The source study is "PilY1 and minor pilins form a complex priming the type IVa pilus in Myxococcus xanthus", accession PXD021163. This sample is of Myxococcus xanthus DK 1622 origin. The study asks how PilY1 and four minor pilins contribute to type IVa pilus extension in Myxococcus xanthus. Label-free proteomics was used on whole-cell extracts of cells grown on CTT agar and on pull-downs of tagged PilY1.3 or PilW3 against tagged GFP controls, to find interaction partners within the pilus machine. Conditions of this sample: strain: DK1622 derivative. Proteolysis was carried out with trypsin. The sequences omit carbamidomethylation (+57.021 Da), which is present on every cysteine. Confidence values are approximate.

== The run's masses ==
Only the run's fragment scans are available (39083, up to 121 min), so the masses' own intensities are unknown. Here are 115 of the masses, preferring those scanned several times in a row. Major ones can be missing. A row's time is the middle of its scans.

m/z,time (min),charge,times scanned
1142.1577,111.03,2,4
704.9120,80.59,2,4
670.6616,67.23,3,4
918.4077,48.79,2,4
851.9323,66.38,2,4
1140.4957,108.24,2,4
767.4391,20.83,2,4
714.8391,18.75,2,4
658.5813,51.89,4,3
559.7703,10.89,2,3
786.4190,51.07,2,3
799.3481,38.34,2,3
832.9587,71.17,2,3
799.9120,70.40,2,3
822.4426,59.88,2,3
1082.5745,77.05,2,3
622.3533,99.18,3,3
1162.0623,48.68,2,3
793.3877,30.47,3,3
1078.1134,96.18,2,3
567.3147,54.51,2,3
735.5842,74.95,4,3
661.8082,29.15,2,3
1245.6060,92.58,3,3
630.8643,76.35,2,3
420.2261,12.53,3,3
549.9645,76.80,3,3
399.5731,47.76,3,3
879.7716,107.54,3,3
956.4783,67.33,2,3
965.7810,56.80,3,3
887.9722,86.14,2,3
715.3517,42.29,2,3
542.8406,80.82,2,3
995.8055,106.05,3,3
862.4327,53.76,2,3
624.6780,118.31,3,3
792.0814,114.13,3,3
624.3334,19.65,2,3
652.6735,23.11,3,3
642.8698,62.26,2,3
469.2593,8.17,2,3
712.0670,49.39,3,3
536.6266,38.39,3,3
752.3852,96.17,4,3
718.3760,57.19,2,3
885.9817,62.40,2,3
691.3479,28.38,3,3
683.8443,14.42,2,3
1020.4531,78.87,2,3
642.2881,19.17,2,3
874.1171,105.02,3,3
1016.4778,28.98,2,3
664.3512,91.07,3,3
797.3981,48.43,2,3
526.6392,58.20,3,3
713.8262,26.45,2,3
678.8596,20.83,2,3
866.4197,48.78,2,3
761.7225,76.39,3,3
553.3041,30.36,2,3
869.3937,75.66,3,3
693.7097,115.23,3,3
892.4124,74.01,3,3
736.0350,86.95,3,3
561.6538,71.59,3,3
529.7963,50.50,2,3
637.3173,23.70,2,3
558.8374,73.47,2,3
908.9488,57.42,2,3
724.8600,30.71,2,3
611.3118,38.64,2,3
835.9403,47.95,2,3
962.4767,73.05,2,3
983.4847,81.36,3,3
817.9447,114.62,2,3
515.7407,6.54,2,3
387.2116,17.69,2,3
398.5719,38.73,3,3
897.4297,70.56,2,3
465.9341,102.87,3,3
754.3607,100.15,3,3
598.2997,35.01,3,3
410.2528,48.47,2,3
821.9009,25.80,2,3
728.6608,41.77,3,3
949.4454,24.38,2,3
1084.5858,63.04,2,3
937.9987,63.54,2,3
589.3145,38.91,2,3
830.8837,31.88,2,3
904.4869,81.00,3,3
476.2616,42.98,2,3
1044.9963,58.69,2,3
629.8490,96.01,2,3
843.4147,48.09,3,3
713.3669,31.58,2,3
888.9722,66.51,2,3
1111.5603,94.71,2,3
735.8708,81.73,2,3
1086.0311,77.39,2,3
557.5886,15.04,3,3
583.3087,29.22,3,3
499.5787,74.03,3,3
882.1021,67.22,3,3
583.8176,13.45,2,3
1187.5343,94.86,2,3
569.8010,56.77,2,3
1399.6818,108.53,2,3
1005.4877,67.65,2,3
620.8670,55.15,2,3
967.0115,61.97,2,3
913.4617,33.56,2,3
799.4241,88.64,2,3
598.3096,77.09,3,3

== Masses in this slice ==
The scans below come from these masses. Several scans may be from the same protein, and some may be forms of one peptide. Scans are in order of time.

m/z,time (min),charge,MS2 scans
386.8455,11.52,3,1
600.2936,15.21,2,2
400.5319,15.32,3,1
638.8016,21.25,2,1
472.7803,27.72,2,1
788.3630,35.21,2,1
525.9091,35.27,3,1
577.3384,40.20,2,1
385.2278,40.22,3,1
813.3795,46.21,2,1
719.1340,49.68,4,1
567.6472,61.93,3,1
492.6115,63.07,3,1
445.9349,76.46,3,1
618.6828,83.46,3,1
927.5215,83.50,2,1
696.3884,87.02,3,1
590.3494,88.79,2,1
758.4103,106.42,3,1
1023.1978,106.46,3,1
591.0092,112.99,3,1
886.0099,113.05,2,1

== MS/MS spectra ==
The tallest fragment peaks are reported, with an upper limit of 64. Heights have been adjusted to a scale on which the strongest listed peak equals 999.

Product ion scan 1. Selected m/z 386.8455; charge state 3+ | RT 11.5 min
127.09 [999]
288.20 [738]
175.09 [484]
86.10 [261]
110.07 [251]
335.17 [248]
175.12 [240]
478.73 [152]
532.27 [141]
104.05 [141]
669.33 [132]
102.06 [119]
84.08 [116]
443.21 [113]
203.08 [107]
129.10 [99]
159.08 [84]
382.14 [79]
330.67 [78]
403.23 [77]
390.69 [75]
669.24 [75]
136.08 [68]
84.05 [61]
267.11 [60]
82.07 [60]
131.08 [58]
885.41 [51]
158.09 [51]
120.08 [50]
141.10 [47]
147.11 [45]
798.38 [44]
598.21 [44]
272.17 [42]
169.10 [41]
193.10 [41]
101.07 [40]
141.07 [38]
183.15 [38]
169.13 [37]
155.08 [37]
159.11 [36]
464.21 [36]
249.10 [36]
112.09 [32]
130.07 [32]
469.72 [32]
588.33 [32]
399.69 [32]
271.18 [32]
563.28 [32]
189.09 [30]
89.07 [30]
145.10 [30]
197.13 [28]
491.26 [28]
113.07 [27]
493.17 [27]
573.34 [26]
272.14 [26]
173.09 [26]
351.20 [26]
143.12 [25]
Best hit: AMASEHEDLR
Est. probability: 99%
Ions assigned: y1 (175.12), y2 (288.20), y3 (403.23), y4 (532.27), y5 (669.33), y5(2+) (335.17), y6 (798.38), y6(2+) (399.69), y7 (885.41), y7(2+) (443.21), y8(2+) (478.73), b2 (203.08), y1-NH3 (158.09), y2-NH3 (271.18), y6-H2O(2+) (390.69), y8-H2O(2+) (469.72), a2 (175.09), int(AS-CO) (131.08), int(AS-H2O) (141.07), int(AS) (159.08), int(EH-H2O) (249.10), int(EH) (267.11), int(HED) (382.14), imm. E-H2O (84.05), imm. L/I (86.10), imm. E (102.06), imm. M (104.05), imm. H (110.07), imm. R-NH3 (112.09)

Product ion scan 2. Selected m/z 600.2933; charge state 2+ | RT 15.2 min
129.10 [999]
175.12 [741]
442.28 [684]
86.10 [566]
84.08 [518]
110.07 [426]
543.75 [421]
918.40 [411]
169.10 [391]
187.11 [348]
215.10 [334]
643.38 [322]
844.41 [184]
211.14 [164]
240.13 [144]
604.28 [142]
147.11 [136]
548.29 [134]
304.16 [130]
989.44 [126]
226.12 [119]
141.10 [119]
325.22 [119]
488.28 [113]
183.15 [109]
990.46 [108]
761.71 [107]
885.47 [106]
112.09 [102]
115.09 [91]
Best hit: LPAAQDYHER
Est. probability: 99%
Ions assigned: y1 (175.12), y2 (304.16), y4 (604.28), y7 (918.40), y8 (989.44), y9(2+) (543.75), b2 (211.14), a2 (183.15), int(PAA) (240.13), imm. L/I (86.10), imm. H (110.07), imm. R-NH3 (112.09)

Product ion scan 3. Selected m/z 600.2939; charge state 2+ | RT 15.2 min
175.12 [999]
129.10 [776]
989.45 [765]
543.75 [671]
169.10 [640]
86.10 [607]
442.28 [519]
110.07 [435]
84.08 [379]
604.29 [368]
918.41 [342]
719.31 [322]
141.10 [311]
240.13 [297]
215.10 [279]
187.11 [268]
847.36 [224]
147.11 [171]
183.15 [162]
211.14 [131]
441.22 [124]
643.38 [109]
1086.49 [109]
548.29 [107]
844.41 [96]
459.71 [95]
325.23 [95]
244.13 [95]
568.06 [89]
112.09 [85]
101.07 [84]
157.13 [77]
The same precursor as scan 2 and at about the same time. The peaks in common include that scan's b2, y1, y4, y7, y8 and y9(2+).
Best hit: LPAAQDYHER
Est. probability: 99%
Ions assigned: y1 (175.12), y3 (441.22), y4 (604.29), y5 (719.31), y6 (847.36), y7 (918.41), y7(2+) (459.71), y8 (989.45), y9 (1086.49), y9(2+) (543.75), b2 (211.14), a2 (183.15), int(PA-CO) (141.10), int(PA) (169.10), int(PAA) (240.13), imm. L/I (86.10), imm. Q (101.07), imm. H (110.07), imm. R-NH3 (112.09)

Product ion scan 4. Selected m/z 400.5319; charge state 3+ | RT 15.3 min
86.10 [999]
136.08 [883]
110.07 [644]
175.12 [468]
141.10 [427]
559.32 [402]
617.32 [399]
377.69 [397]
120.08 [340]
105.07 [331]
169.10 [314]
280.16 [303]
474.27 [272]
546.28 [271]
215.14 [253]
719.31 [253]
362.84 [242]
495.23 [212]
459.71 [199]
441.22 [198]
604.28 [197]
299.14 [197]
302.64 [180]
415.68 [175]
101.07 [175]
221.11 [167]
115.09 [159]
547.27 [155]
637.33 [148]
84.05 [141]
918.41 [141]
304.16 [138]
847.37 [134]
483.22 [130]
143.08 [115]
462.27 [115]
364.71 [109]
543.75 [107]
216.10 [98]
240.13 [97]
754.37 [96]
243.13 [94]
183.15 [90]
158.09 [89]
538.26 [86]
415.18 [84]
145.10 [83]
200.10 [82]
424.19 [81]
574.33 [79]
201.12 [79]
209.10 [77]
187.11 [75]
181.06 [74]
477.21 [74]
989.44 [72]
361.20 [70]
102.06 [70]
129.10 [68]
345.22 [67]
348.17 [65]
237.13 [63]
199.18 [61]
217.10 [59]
The same neutral mass as scan 3, at another charge and at about the same time. The peaks in common include scan 3's y3, y4, y5, y6, y7, y7(2+), y8 and y9(2+).
Best hit: LPAAQDYHER
Est. probability: 99%
Ions assigned: y1 (175.12), y2 (304.16), y3 (441.22), y3(2+) (221.11), y4 (604.28), y4(2+) (302.64), y5 (719.31), y6 (847.37), y6(2+) (424.19), y7 (918.41), y7(2+) (459.71), y8 (989.44), y8(2+) (495.23), y9(2+) (543.75), y9(3+) (362.84), y1-NH3 (158.09), y6-H2O(2+) (415.18), y6-NH3(2+) (415.68), a2 (183.15), int(AA-CO) (115.09), int(PA-CO) (141.10), int(AA) (143.08), int(PA) (169.10), int(AQ) (200.10), int(PAA) (240.13), int(PAAQD) (483.22), imm. E-H2O (84.05), imm. L/I (86.10), imm. Q (101.07), imm. E (102.06), imm. H (110.07), imm. Y (136.08)

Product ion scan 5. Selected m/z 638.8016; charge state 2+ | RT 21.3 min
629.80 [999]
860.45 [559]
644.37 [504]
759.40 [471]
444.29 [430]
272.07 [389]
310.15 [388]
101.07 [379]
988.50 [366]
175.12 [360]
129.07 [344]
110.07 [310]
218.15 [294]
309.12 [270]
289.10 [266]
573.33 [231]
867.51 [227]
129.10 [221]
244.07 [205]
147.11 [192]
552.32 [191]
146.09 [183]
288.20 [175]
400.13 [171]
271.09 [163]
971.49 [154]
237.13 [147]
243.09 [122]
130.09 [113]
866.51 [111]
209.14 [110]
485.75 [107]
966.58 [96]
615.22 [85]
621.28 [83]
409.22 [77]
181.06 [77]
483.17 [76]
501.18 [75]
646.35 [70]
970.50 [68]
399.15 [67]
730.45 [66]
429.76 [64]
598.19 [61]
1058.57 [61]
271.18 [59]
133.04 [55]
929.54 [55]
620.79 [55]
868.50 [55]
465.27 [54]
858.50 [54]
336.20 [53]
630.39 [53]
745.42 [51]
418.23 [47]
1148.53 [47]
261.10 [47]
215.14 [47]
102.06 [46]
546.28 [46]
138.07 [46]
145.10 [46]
Best hit: QCQTDAEGVIR
Est. probability: 99%
Ions assigned: y1 (175.12), y2 (288.20), y4 (444.29), y5 (573.33), y6 (644.37), y7 (759.40), y8 (860.45), y9 (988.50), y10 (1148.53), b2 (289.10), y2-NH3 (271.18), y9-H2O (970.50), y9-NH3 (971.49), y9-H2O(2+) (485.75), b2-H2O (271.09), b2-NH3 (272.07), b3-H2O (399.15), b3-NH3 (400.13), b4-NH3 (501.18), b5-H2O (615.22), a1 (101.07), a2 (261.10), precursor-H2O(2+) (629.80), imm. E (102.06), imm. C(cam) (133.04)
Probably mixed in: TAHVHVVLAEAK (2+), giving y1 (147.11), y2 (218.15), b3 (310.15), b4 (409.22), y4 (418.23), b5 (546.28), y6 (630.39), y8 (866.51)

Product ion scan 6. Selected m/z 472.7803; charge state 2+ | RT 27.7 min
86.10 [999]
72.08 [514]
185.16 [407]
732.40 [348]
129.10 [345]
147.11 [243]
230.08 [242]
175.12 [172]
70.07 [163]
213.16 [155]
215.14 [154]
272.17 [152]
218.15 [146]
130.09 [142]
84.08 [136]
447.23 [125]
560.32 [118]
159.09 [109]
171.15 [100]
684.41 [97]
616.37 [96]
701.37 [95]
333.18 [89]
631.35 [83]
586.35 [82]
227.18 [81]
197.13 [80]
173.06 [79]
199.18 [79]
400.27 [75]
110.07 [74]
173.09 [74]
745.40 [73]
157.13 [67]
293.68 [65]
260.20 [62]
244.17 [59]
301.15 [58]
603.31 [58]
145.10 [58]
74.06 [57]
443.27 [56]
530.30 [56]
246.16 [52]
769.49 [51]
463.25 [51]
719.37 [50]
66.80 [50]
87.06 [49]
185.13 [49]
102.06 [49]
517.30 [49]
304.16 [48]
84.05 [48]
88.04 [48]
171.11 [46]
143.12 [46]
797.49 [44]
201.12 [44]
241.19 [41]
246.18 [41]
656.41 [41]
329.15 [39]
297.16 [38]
Best hit: LVTALGNTR
Est. probability: 99%
Ions assigned: y1 (175.12), y4 (447.23), y5 (560.32), y6 (631.35), y7 (732.40), b2 (213.16), a2 (185.16), imm. V (72.08), imm. T (74.06), imm. L/I (86.10), imm. N (87.06)

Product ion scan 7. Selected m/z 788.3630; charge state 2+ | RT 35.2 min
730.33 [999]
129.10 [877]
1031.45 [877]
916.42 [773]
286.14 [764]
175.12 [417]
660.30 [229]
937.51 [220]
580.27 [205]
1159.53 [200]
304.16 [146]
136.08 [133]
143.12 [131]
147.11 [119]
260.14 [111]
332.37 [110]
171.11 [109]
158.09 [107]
Best hit: VADMKDWPAEEER
Est. probability: 99%
Ions assigned: y1 (175.12), y2 (304.16), y6 (730.33), y7 (916.42), y8 (1031.45), y9 (1159.53), y9(2+) (580.27), b2 (171.11), b3 (286.14), b6 (660.30), y1-NH3 (158.09), a2 (143.12), int(MK) (260.14)

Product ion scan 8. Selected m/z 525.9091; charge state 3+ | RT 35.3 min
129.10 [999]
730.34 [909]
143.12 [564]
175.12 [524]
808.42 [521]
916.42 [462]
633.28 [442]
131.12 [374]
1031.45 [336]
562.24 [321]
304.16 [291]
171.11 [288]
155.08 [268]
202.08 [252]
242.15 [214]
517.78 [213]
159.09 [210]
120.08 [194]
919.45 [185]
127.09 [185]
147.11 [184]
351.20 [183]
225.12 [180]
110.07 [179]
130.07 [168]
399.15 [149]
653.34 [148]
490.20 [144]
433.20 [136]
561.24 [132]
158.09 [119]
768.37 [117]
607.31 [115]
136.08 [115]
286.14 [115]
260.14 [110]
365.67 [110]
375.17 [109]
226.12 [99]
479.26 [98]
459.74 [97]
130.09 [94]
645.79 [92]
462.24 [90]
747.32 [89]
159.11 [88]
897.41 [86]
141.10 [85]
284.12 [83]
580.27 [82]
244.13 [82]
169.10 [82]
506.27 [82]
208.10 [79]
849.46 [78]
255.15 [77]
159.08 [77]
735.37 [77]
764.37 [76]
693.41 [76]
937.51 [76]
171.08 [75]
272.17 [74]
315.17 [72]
The same neutral mass as scan 7, in a different charge state and at about the same time. Recurring here: scan 7's b2, b3, y1, y2, y6, y7, y8 and y9(2+).
Best hit: VADMKDWPAEEER
Est. probability: 99%
Ions assigned: y1 (175.12), y2 (304.16), y3 (433.20), y4 (562.24), y5 (633.28), y6 (730.34), y6(2+) (365.67), y7 (916.42), y8 (1031.45), y9(2+) (580.27), y10(2+) (645.79), b2 (171.11), b3 (286.14), y1-NH3 (158.09), a2 (143.12), int(PA-CO) (141.10), int(PA) (169.10), int(KD) (244.13), int(MK) (260.14), int(DMK) (375.17), int(DMKD) (490.20), imm. W (159.09)

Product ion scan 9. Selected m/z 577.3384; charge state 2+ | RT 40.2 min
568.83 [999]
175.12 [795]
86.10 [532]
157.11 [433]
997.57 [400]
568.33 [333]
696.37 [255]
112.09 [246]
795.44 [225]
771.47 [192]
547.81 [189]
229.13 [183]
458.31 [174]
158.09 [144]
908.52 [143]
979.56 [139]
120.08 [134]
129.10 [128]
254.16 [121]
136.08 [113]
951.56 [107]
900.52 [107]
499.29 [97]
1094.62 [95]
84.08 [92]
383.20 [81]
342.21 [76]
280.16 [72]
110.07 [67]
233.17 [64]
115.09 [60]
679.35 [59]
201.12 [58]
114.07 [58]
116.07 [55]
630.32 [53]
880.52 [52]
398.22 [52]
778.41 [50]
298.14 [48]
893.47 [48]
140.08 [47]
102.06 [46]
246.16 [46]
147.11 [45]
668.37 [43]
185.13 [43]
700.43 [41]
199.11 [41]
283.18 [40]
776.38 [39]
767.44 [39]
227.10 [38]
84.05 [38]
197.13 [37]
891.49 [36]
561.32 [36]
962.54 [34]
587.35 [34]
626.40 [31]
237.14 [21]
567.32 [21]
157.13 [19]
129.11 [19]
Best hit: RPEALEVLAR
Est. probability: 99%
Ions assigned: y1 (175.12), y2 (246.16), y4 (458.31), y5 (587.35), y6 (700.43), y7 (771.47), y8 (900.52), y9 (997.57), y9(2+) (499.29), b2 (254.16), b3 (383.20), b5 (567.32), b6 (696.37), b7 (795.44), b7(2+) (398.22), b8 (908.52), b9 (979.56), y1-H2O (157.11), y1-NH3 (158.09), y2-NH3 (229.13), y3-NH3 (342.21), b2-NH3 (237.14), b6-NH3 (679.35), b7-NH3 (778.41), b8-NH3 (891.49), b9-NH3 (962.54), a1 (129.11), a6 (668.37), a7 (767.44), a8 (880.52), a9 (951.56), precursor-H2O(2+) (568.33), precursor-NH3(2+) (568.83), int(AL-CO) (157.13), int(AL) (185.13), int(PE-CO) (199.11), int(PE) (227.10), int(PEA) (298.14), imm. E-H2O (84.05), imm. L/I (86.10), imm. E (102.06), imm. R-NH3 (112.09)

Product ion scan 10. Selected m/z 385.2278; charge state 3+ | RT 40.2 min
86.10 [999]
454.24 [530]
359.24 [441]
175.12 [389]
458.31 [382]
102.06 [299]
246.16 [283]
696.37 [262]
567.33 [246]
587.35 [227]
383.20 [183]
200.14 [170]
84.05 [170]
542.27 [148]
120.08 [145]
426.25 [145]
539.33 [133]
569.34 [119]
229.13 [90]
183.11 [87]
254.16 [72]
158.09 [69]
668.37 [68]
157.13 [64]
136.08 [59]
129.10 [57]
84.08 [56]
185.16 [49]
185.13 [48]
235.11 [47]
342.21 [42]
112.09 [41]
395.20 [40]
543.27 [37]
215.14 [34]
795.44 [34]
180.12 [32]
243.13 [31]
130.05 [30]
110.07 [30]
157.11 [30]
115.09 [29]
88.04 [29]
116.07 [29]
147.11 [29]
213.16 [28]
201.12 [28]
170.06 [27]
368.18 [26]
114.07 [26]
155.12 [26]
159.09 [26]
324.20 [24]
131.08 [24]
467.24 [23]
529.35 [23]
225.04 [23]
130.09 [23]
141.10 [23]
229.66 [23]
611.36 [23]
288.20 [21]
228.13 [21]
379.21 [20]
Same neutral mass as scan 9, at another charge and at about the same time. Recurring here: scan 9's b3, b5, b6, b7, y1, y2, y4 and y5.
Best hit: RPEALEVLAR
Est. probability: 99%
Ions assigned: y1 (175.12), y2 (246.16), y3 (359.24), y3(2+) (180.12), y4 (458.31), y4(2+) (229.66), y5 (587.35), b2 (254.16), b3 (383.20), b4 (454.24), b5 (567.33), b6 (696.37), b7 (795.44), y1-H2O (157.11), y1-NH3 (158.09), y2-NH3 (229.13), y3-NH3 (342.21), y5-H2O (569.34), a4 (426.25), a5 (539.33), a6 (668.37), int(AL-CO) (157.13), int(AL) (185.13), int(VL-CO) (185.16), int(VL) (213.16), int(LE-CO) (215.14), int(LE) (243.13), imm. E-H2O (84.05), imm. L/I (86.10), imm. E (102.06), imm. R-NH3 (112.09)

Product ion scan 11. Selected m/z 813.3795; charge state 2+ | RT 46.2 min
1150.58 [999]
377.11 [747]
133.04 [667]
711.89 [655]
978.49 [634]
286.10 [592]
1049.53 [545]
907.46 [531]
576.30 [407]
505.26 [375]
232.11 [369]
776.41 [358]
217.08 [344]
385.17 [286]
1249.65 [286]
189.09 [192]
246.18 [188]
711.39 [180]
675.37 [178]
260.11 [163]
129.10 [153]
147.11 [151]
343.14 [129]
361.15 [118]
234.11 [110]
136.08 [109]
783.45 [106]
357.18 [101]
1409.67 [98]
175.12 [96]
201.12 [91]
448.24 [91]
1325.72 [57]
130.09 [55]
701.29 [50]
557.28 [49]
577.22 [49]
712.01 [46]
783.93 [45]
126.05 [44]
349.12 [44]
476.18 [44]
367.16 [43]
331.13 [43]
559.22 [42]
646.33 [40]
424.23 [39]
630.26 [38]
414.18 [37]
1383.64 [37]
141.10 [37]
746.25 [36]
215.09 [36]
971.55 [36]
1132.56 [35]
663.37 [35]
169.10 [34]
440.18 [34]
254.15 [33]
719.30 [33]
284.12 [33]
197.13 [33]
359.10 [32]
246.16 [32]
Best hit: SECVTAAMTVAGSDVK
Est. probability: 99%
Ions assigned: y1 (147.11), y2 (246.18), y4 (448.24), y5 (505.26), y6 (576.30), y7 (675.37), y8 (776.41), y9 (907.46), y10 (978.49), y11 (1049.53), y12 (1150.58), y13 (1249.65), y14 (1409.67), b2 (217.08), b3 (377.11), b4 (476.18), b5 (577.22), b7 (719.30), y1-H2O (129.10), y1-NH3 (130.09), y12-H2O (1132.56), b3-H2O (359.10), b5-H2O (559.22), b6-H2O (630.26), b7-H2O (701.29), a2 (189.09), a3 (349.12), int(VT) (201.12), int(CV-CO) (232.11), int(CV) (260.11), int(AGSD) (331.13), int(CVT-H2O) (343.14), int(CVT) (361.15), imm. C(cam) (133.04)

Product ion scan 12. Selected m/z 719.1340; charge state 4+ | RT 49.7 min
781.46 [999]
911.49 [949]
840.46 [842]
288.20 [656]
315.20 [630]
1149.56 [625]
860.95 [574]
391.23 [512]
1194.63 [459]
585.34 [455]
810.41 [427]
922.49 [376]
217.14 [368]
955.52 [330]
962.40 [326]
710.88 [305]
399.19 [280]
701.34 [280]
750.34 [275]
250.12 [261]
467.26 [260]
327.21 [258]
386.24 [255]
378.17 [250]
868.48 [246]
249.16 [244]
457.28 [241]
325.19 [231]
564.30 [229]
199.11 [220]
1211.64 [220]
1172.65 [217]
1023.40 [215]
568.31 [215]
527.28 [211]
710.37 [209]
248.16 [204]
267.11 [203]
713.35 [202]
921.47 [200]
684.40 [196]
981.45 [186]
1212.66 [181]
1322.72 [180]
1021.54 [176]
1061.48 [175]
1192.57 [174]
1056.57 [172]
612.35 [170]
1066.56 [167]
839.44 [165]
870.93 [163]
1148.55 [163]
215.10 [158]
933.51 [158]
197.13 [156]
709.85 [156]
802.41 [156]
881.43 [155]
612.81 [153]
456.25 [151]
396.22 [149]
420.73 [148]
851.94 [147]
Best hit: VARPSTLDAPWKPETAPTSSPVQAAPAK
Est. probability: 99%
Ions assigned: y3 (315.20), y4 (386.24), y5 (457.28), y6 (585.34), y7 (684.40), y8 (781.46), y8(2+) (391.23), y9 (868.48), y10 (955.52), y11 (1056.57), b3 (327.21), b6 (612.35), b8 (840.46), b8(2+) (420.73), b9 (911.49), b9(2+) (456.25), b11 (1194.63), b12 (1322.72), b16(2+) (860.95), y6-NH3 (568.31), b16-H2O(2+) (851.94), int(PV) (197.13), int(PT) (199.11), int(PVQ) (325.19), int(PVQA) (396.22), int(PETA) (399.19), int(PVQAA) (467.26)

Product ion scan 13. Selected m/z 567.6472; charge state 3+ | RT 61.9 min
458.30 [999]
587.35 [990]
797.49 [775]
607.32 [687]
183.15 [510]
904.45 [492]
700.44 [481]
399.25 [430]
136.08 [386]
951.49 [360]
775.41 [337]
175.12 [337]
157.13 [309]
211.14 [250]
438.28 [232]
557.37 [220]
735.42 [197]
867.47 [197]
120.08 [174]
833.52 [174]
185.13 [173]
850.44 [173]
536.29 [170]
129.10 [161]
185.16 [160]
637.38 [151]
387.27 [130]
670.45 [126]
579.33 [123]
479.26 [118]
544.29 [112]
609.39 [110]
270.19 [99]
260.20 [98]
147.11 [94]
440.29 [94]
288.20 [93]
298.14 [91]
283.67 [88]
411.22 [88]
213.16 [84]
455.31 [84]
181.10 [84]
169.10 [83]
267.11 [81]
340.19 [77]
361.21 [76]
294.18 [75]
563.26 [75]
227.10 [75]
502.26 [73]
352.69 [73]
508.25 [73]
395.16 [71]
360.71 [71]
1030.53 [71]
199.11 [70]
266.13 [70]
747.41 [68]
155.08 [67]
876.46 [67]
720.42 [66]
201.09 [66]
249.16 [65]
Best hit: VIEHGAPAEPLEAVLR
Est. probability: 99%
Ions assigned: y1 (175.12), y2 (288.20), y3 (387.27), y5 (587.35), y5(2+) (294.18), y6 (700.44), y7 (797.49), y7(2+) (399.25), b2 (213.16), b4 (479.26), b5 (536.29), b6 (607.32), b7(2+) (352.69), b8 (775.41), b9 (904.45), y2-H2O (270.19), a2 (185.16), a6 (579.33), a8 (747.41), a9 (876.46), int(AP) (169.10), int(PL-CO) (183.15), int(EP-CO) (199.11), int(AE) (201.09), int(PL) (211.14), int(EP) (227.10), int(HGA) (266.13), int(EH) (267.11), int(PAE) (298.14), int(EPL) (340.19), int(AEPL) (411.22)

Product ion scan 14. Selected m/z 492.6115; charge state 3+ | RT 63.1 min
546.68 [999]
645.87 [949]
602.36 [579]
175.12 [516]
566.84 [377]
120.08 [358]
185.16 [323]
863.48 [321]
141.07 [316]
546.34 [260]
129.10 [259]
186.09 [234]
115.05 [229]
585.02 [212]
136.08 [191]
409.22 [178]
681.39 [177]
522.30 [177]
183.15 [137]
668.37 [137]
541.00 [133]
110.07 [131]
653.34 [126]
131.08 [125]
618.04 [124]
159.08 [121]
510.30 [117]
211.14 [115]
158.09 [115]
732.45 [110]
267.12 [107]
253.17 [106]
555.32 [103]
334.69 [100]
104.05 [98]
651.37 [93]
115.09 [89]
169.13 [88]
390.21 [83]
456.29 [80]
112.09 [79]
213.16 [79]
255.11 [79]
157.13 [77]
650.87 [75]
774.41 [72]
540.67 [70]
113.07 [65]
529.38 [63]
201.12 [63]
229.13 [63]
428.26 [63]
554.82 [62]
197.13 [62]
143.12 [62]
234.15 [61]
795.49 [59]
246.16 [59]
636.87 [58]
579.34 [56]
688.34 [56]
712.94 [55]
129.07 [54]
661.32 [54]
Best hit: GGASALRPLMLYAR
Est. probability: 99%
Ions assigned: y1 (175.12), y2 (246.16), y3 (409.22), y4 (522.30), y5 (653.34), y7 (863.48), y8(2+) (510.30), y9(2+) (566.84), y10(2+) (602.36), y11(2+) (645.87), y12(2+) (681.39), b2 (115.05), b3 (186.09), y2-NH3 (229.13), b4-H2O (255.11), a3 (158.09), int(GA) (129.07), int(AS-CO) (131.08), int(AS-H2O) (141.07), int(AS) (159.08), int(PL-CO) (183.15), int(PL) (211.14), int(SALR) (428.26), imm. M (104.05), imm. R-NH3 (112.09), imm. Y (136.08)

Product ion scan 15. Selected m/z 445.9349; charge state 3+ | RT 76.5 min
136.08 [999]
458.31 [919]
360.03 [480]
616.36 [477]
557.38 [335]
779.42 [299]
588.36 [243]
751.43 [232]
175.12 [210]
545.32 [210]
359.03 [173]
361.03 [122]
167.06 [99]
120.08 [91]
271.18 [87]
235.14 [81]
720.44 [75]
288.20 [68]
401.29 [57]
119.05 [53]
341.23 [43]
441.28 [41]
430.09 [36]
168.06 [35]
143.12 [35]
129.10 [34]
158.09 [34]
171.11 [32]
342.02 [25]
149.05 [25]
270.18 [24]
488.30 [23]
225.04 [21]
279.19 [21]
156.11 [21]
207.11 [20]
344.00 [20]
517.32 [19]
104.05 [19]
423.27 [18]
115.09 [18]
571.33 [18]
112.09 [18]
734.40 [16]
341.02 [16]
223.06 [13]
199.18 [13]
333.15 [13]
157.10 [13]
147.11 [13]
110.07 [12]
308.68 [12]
Best hit: RLAFGAYVGLLR
Est. probability: 99%
Ions assigned: y1 (175.12), y2 (288.20), y3 (401.29), y4 (458.31), y5 (557.38), y5(2+) (279.19), y6 (720.44), b3 (341.23), b4 (488.30), b5 (545.32), b6 (616.36), b6(2+) (308.68), b7 (779.42), y1-NH3 (158.09), y2-NH3 (271.18), y4-NH3 (441.28), a5 (517.32), a6 (588.36), a7 (751.43), int(VG-CO) (129.10), int(GL-CO) (143.12), int(VG) (157.10), int(GL) (171.11), int(VGL) (270.18), imm. R-NH3 (112.09), imm. F (120.08), imm. Y (136.08)

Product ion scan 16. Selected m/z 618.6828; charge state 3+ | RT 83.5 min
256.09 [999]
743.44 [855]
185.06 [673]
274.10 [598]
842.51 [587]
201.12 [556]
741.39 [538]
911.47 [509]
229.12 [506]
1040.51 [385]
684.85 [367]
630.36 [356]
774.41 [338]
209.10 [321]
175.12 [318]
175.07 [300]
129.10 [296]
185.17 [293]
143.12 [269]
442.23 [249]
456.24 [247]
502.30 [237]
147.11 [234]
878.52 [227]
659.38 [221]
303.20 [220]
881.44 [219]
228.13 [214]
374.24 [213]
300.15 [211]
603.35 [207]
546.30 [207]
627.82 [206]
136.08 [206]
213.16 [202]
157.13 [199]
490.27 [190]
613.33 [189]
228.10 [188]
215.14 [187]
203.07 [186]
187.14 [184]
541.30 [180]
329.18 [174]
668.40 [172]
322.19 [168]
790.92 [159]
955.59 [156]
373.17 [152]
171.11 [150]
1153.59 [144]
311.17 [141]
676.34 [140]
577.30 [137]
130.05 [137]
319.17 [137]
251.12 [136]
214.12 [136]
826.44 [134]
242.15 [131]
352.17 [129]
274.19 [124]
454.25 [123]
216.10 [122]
Best hit: VEAAAVEGATLVLQQAGVK
Est. probability: 99%
Ions assigned: y1 (147.11), y3 (303.20), y4 (374.24), y5 (502.30), y6 (630.36), y7 (743.44), y8 (842.51), y9 (955.59), b2 (229.12), b3 (300.15), b5 (442.23), b6 (541.30), y1-H2O (129.10), y6-NH3 (613.33), b10-H2O (881.44), a2 (201.12), int(AAA) (214.12), int(AGV) (228.13), int(AAV) (242.15)
Probably mixed in: DSAVLNTLEHDINLSGR (3+), giving y1 (175.12), b2 (203.07), b3 (274.10), y3 (319.17), b4 (373.17), y5 (546.30), y6 (659.38), y7 (774.41), y8 (911.47), y9 (1040.51), y10 (1153.59)

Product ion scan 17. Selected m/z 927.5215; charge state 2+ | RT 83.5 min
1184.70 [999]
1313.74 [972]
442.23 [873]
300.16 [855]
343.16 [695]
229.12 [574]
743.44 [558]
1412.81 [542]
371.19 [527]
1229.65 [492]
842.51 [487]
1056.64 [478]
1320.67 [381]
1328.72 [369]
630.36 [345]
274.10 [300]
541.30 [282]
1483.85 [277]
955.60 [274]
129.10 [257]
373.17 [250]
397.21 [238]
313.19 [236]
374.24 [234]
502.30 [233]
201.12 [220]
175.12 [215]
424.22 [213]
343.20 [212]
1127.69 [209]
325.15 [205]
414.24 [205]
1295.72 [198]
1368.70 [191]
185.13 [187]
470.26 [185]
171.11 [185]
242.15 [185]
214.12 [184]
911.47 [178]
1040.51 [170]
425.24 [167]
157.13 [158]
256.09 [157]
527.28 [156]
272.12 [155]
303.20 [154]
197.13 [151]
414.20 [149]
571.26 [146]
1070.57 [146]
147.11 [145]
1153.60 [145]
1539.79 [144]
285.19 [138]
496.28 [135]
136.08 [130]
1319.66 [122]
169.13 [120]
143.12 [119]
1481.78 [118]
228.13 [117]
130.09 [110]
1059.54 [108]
Same neutral mass as scan 16, at another charge and at about the same time. Recurring here: that scan's y1, y3, y4, y5, y6, y7, y8 and y9.
Best hit: VEAAAVEGATLVLQQAGVK
Est. probability: 99%
Ions assigned: y1 (147.11), y3 (303.20), y4 (374.24), y5 (502.30), y6 (630.36), y7 (743.44), y8 (842.51), y9 (955.60), y10 (1056.64), y11 (1127.69), y12 (1184.70), y13 (1313.74), y14 (1412.81), y15 (1483.85), b2 (229.12), b3 (300.16), b4 (371.19), b5 (442.23), b6 (541.30), y1-H2O (129.10), y1-NH3 (130.09), y3-H2O (285.19), y13-H2O (1295.72), b5-H2O (424.22), a2 (201.12), int(AV-CO) (143.12), int(AV) (171.11), int(AAA) (214.12), int(AGV) (228.13), int(LQ) (242.15), int(EAA) (272.12), int(AAAV) (313.19), int(EAAA) (343.16)

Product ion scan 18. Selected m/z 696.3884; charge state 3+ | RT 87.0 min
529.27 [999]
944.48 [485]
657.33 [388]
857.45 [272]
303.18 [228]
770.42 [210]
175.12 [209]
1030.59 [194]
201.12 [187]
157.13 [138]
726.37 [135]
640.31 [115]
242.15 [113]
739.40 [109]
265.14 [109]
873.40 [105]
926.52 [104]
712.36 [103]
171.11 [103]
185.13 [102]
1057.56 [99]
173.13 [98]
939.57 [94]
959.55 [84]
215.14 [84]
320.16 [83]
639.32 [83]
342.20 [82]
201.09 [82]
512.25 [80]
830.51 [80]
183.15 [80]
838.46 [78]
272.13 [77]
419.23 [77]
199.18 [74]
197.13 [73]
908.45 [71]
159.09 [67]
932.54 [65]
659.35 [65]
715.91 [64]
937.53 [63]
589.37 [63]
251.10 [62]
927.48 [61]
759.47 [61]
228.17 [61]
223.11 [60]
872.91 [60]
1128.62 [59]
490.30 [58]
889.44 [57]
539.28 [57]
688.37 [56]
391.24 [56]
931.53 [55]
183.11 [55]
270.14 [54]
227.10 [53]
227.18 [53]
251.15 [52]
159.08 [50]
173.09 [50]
Best hit: VKYVVGLAEALSSLQPEQR
Est. probability: 99%
Ions assigned: y1 (175.12), y2 (303.18), y4 (529.27), y4(2+) (265.14), y5 (657.33), y6 (770.42), y7 (857.45), y8 (944.48), y9 (1057.56), b2 (228.17), b3 (391.24), b4 (490.30), b5 (589.37), b7 (759.47), b8 (830.51), b9 (959.55), b10 (1030.59), b14(2+) (715.91), y4-NH3 (512.25), y5-H2O (639.32), y5-NH3 (640.31), y5-H2O(2+) (320.16), int(LA-CO) (157.13), int(GL) (171.11), int(AE-CO) (173.09), int(LS-CO) (173.13), int(LS-H2O) (183.11), int(LA) (185.13), int(AE) (201.09), int(LS) (201.12), int(PE) (227.10), int(LQ) (242.15), int(AEA) (272.13), int(YVVG) (419.23)

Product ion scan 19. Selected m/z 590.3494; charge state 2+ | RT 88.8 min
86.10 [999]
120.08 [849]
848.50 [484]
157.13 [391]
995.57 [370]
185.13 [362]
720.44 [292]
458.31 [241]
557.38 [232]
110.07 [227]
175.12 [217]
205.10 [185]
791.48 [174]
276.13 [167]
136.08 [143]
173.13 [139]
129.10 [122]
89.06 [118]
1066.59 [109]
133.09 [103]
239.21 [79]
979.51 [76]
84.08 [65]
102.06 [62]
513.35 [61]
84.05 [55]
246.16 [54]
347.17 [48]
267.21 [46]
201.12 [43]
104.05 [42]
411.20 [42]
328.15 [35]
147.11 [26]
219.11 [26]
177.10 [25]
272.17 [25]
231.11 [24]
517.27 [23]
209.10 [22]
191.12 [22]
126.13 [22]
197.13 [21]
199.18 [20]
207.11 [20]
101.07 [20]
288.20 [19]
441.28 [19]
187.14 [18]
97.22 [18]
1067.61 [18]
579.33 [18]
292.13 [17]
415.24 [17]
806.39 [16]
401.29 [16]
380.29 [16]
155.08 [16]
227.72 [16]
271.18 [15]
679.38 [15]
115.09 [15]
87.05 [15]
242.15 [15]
Compared with scan 15, the neutral mass is about 156.10 Da lighter. Shared peaks include that scan's y1, y2, y3, y4, y5 and y6. Shifted by that mass: that scan's b3 to 185.13 (b2 here).
Best hit: LAFGAYVGLLR
Est. probability: 99%
Ions assigned: y1 (175.12), y2 (288.20), y3 (401.29), y4 (458.31), y5 (557.38), y6 (720.44), y7 (791.48), y8 (848.50), y9 (995.57), b2 (185.13), y2-NH3 (271.18), y4-NH3 (441.28), a2 (157.13), int(FG-CO) (177.10), int(AF-CO) (191.12), int(FG) (205.10), int(AF) (219.11), int(AFG) (276.13), int(GAY) (292.13), int(AFGA) (347.17), imm. L/I (86.10), imm. F (120.08), imm. Y (136.08)

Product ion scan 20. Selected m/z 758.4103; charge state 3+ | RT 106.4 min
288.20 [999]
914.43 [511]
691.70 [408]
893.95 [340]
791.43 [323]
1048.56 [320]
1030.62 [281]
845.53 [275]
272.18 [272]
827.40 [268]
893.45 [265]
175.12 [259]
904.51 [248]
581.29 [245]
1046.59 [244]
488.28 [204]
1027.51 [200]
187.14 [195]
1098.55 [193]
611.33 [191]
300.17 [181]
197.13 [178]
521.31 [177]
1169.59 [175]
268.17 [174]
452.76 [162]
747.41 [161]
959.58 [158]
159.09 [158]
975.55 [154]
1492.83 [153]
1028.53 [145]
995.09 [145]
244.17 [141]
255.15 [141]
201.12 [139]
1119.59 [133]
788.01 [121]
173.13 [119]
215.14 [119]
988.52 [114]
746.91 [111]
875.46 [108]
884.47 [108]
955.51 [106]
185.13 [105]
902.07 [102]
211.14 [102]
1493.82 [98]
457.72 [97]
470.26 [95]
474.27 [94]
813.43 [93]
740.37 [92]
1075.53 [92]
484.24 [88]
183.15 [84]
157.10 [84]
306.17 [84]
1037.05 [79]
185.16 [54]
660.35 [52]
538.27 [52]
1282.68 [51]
Best hit: LSPPGSLEPLLAALSSEHADLR
Est. probability: 99%
Ions assigned: y1 (175.12), y2 (288.20), y4 (474.27), y5 (611.33), y5(2+) (306.17), y6 (740.37), y7 (827.40), y8 (914.43), y8(2+) (457.72), y9 (1027.51), y10 (1098.55), y11 (1169.59), y12 (1282.68), y14(2+) (746.91), y19(2+) (988.52), y20(2+) (1037.05), y20(3+) (691.70), b2 (201.12), y20-NH3(2+) (1028.53), a2 (173.13), int(PGSLE) (484.24), int(PPGSLE) (581.29), y14(2+) 13C (747.41)

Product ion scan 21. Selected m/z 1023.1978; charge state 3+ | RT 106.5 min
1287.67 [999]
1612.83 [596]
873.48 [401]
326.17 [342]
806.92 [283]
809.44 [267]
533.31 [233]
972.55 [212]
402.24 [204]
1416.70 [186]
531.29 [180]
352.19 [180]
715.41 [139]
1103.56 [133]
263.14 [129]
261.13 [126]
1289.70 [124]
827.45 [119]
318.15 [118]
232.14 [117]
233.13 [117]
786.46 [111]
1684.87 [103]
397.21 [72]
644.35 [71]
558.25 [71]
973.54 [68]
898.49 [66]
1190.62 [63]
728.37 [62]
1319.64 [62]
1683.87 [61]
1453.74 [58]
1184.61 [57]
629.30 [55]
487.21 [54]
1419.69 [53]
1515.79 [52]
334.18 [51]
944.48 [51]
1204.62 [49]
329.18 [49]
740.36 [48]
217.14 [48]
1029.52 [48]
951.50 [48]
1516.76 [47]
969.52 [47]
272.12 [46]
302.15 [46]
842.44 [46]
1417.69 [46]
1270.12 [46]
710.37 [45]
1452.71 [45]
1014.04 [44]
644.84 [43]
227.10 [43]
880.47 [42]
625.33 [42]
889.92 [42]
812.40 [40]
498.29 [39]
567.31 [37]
Best hit: ALAELETVAAGGTAEAPVEPSMVSAAIEGLGR
Est. probability: 99%
Ions assigned: y2 (232.14), y4 (402.24), y5 (531.29), y7 (715.41), y8 (786.46), y9 (873.48), y10 (972.55), y12 (1190.62), y13 (1287.67), y13(2+) (644.35), y14 (1416.70), y15 (1515.79), y16 (1612.83), y16(2+) (806.92), y17 (1683.87), y17(2+) (842.44), b5 (498.29), b7 (728.37), b8 (827.45), b9 (898.49), b10 (969.52), b13 (1184.61), b7-H2O (710.37), b8-H2O (809.44), b9-H2O (880.47), b10-H2O (951.50), int(EP) (227.10), int(AEA) (272.12), int(SMV) (318.15), int(PVE) (326.17), int(VSAA) (329.18), int(EAPV) (397.21), y17 13C (1684.87)

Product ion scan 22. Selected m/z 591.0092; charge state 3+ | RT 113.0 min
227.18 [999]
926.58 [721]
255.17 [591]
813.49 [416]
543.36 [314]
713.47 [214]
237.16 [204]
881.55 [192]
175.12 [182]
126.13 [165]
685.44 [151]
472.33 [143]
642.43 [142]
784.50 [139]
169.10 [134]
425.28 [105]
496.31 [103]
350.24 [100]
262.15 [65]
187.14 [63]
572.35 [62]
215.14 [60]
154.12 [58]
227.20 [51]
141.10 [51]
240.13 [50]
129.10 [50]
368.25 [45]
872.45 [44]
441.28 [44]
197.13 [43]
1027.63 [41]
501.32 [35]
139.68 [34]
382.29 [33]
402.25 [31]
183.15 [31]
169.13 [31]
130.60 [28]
Best hit: LTLEGFAGTPAAVAALLR
Est. probability: 90%
Ions assigned: y1 (175.12), y4 (472.33), y5 (543.36), y6 (642.43), y7 (713.47), y8 (784.50), y9 (881.55), y9(2+) (441.28), b2 (215.14), b2-H2O (197.13), b9-H2O (872.45), a2 (187.14), int(PAA) (240.13)

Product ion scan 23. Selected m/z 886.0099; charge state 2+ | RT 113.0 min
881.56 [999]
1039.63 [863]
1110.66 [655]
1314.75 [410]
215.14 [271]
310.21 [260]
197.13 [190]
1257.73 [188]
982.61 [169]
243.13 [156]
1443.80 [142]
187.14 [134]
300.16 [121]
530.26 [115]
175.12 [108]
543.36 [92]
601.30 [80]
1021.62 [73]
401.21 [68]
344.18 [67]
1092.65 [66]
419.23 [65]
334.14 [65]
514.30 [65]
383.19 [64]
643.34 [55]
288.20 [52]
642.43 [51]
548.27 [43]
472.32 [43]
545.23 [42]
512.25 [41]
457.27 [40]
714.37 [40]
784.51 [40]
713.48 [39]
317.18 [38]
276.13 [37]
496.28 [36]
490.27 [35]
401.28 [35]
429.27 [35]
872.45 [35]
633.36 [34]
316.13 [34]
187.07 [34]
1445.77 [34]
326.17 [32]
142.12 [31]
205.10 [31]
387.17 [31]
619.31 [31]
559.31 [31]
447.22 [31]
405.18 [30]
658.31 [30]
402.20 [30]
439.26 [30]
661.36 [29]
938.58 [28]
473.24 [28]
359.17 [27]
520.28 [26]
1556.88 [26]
Same neutral mass as scan 22, in a different charge state and at about the same time. Shared peaks include scan 22's b2, y1, y4, y5, y6, y8 and y9.
Best hit: LTLEGFAGTPAAVAALLR
Est. probability: 99%
Ions assigned: y1 (175.12), y2 (288.20), y3 (401.28), y4 (472.32), y5 (543.36), y6 (642.43), y8 (784.51), y9 (881.56), y10 (982.61), y11 (1039.63), y12 (1110.66), y13 (1257.73), y14 (1314.75), y15 (1443.80), y16 (1556.88), b2 (215.14), b4 (457.27), b6 (661.36), y11-H2O (1021.62), y12-H2O (1092.65), b2-H2O (197.13), b3-H2O (310.21), b4-H2O (439.26), b5-H2O (496.28), b6-H2O (643.34), b9-H2O (872.45), a2 (187.14), a4 (429.27), a6 (633.36), int(EG) (187.07), int(GF) (205.10), int(LE) (243.13), int(GFA) (276.13), int(LEG) (300.16), int(EGF-H2O) (316.13), int(TLE-H2O) (326.17), int(EGF) (334.14), int(TLE) (344.18), int(EGFA) (405.18), int(LEGF) (447.22)

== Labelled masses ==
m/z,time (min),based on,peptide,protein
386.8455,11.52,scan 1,AMASEHEDLR,WD domain G-beta repeat/PBS lyase HEAT-like repeat protein (Q1DFZ8)
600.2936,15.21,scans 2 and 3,LPAAQDYHER,WD domain G-beta repeat/PBS lyase HEAT-like repeat protein (Q1DFZ8)
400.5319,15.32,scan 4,LPAAQDYHER,WD domain G-beta repeat/PBS lyase HEAT-like repeat protein (Q1DFZ8)
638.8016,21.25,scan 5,QCQTDAEGVIR,WD domain G-beta repeat/PBS lyase HEAT-like repeat protein (Q1DFZ8)
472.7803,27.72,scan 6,LVTALGNTR,WD domain G-beta repeat/PBS lyase HEAT-like repeat protein (Q1DFZ8)
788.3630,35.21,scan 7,VADMKDWPAEEER,WD domain G-beta repeat/PBS lyase HEAT-like repeat protein (Q1DFZ8)
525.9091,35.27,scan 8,VADMKDWPAEEER,WD domain G-beta repeat/PBS lyase HEAT-like repeat protein (Q1DFZ8)
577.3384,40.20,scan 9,RPEALEVLAR,WD domain G-beta repeat/PBS lyase HEAT-like repeat protein (Q1DFZ8)
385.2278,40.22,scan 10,RPEALEVLAR,WD domain G-beta repeat/PBS lyase HEAT-like repeat protein (Q1DFZ8)
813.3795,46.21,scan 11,SECVTAAMTVAGSDVK,WD domain G-beta repeat/PBS lyase HEAT-like repeat protein (Q1DFZ8)
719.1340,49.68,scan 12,VARPSTLDAPWKPETAPTSSPVQAAPAK,WD domain G-beta repeat/PBS lyase HEAT-like repeat protein (Q1DFZ8)
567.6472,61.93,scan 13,VIEHGAPAEPLEAVLR,WD domain G-beta repeat/PBS lyase HEAT-like repeat protein (Q1DFZ8)
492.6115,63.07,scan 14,GGASALRPLMLYAR,WD domain G-beta repeat/PBS lyase HEAT-like repeat protein (Q1DFZ8)
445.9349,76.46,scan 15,RLAFGAYVGLLR,WD domain G-beta repeat/PBS lyase HEAT-like repeat protein (Q1DFZ8)
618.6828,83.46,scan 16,VEAAAVEGATLVLQQAGVK,WD domain G-beta repeat/PBS lyase HEAT-like repeat protein (Q1DFZ8)
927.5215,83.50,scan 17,VEAAAVEGATLVLQQAGVK,WD domain G-beta repeat/PBS lyase HEAT-like repeat protein (Q1DFZ8)
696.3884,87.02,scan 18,VKYVVGLAEALSSLQPEQR,WD domain G-beta repeat/PBS lyase HEAT-like repeat protein (Q1DFZ8)
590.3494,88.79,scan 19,LAFGAYVGLLR,WD domain G-beta repeat/PBS lyase HEAT-like repeat protein (Q1DFZ8)
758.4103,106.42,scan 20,LSPPGSLEPLLAALSSEHADLR,WD domain G-beta repeat/PBS lyase HEAT-like repeat protein (Q1DFZ8)
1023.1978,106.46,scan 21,ALAELETVAAGGTAEAPVEPSMVSAAIEGLGR,WD domain G-beta repeat/PBS lyase HEAT-like repeat protein (Q1DFZ8)
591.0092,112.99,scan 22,LTLEGFAGTPAAVAALLR,WD domain G-beta repeat/PBS lyase HEAT-like repeat protein (Q1DFZ8)
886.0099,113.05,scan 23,LTLEGFAGTPAAVAALLR,WD domain G-beta repeat/PBS lyase HEAT-like repeat protein (Q1DFZ8)

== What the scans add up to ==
- Scans 1, 2, 3, 4, 5, 6, 7, 8, 9, 10, 11, 12, 13, 14, 15, 16, 17, 18, 19, 20, 21, 22 and 23: 17 peptides of WD domain G-beta repeat/PBS lyase HEAT-like repeat protein (MXAN_0142, Q1DFZ8). These scans cover residues 1144-1175, 1198-1225, 1257-1268, 1291-1308, 1389-1410, 1432-1441, 1495-1504, 1507-1552, 1617-1632, 1650-1663, 1685-1716 and 1734-1752 of its 2179 residues.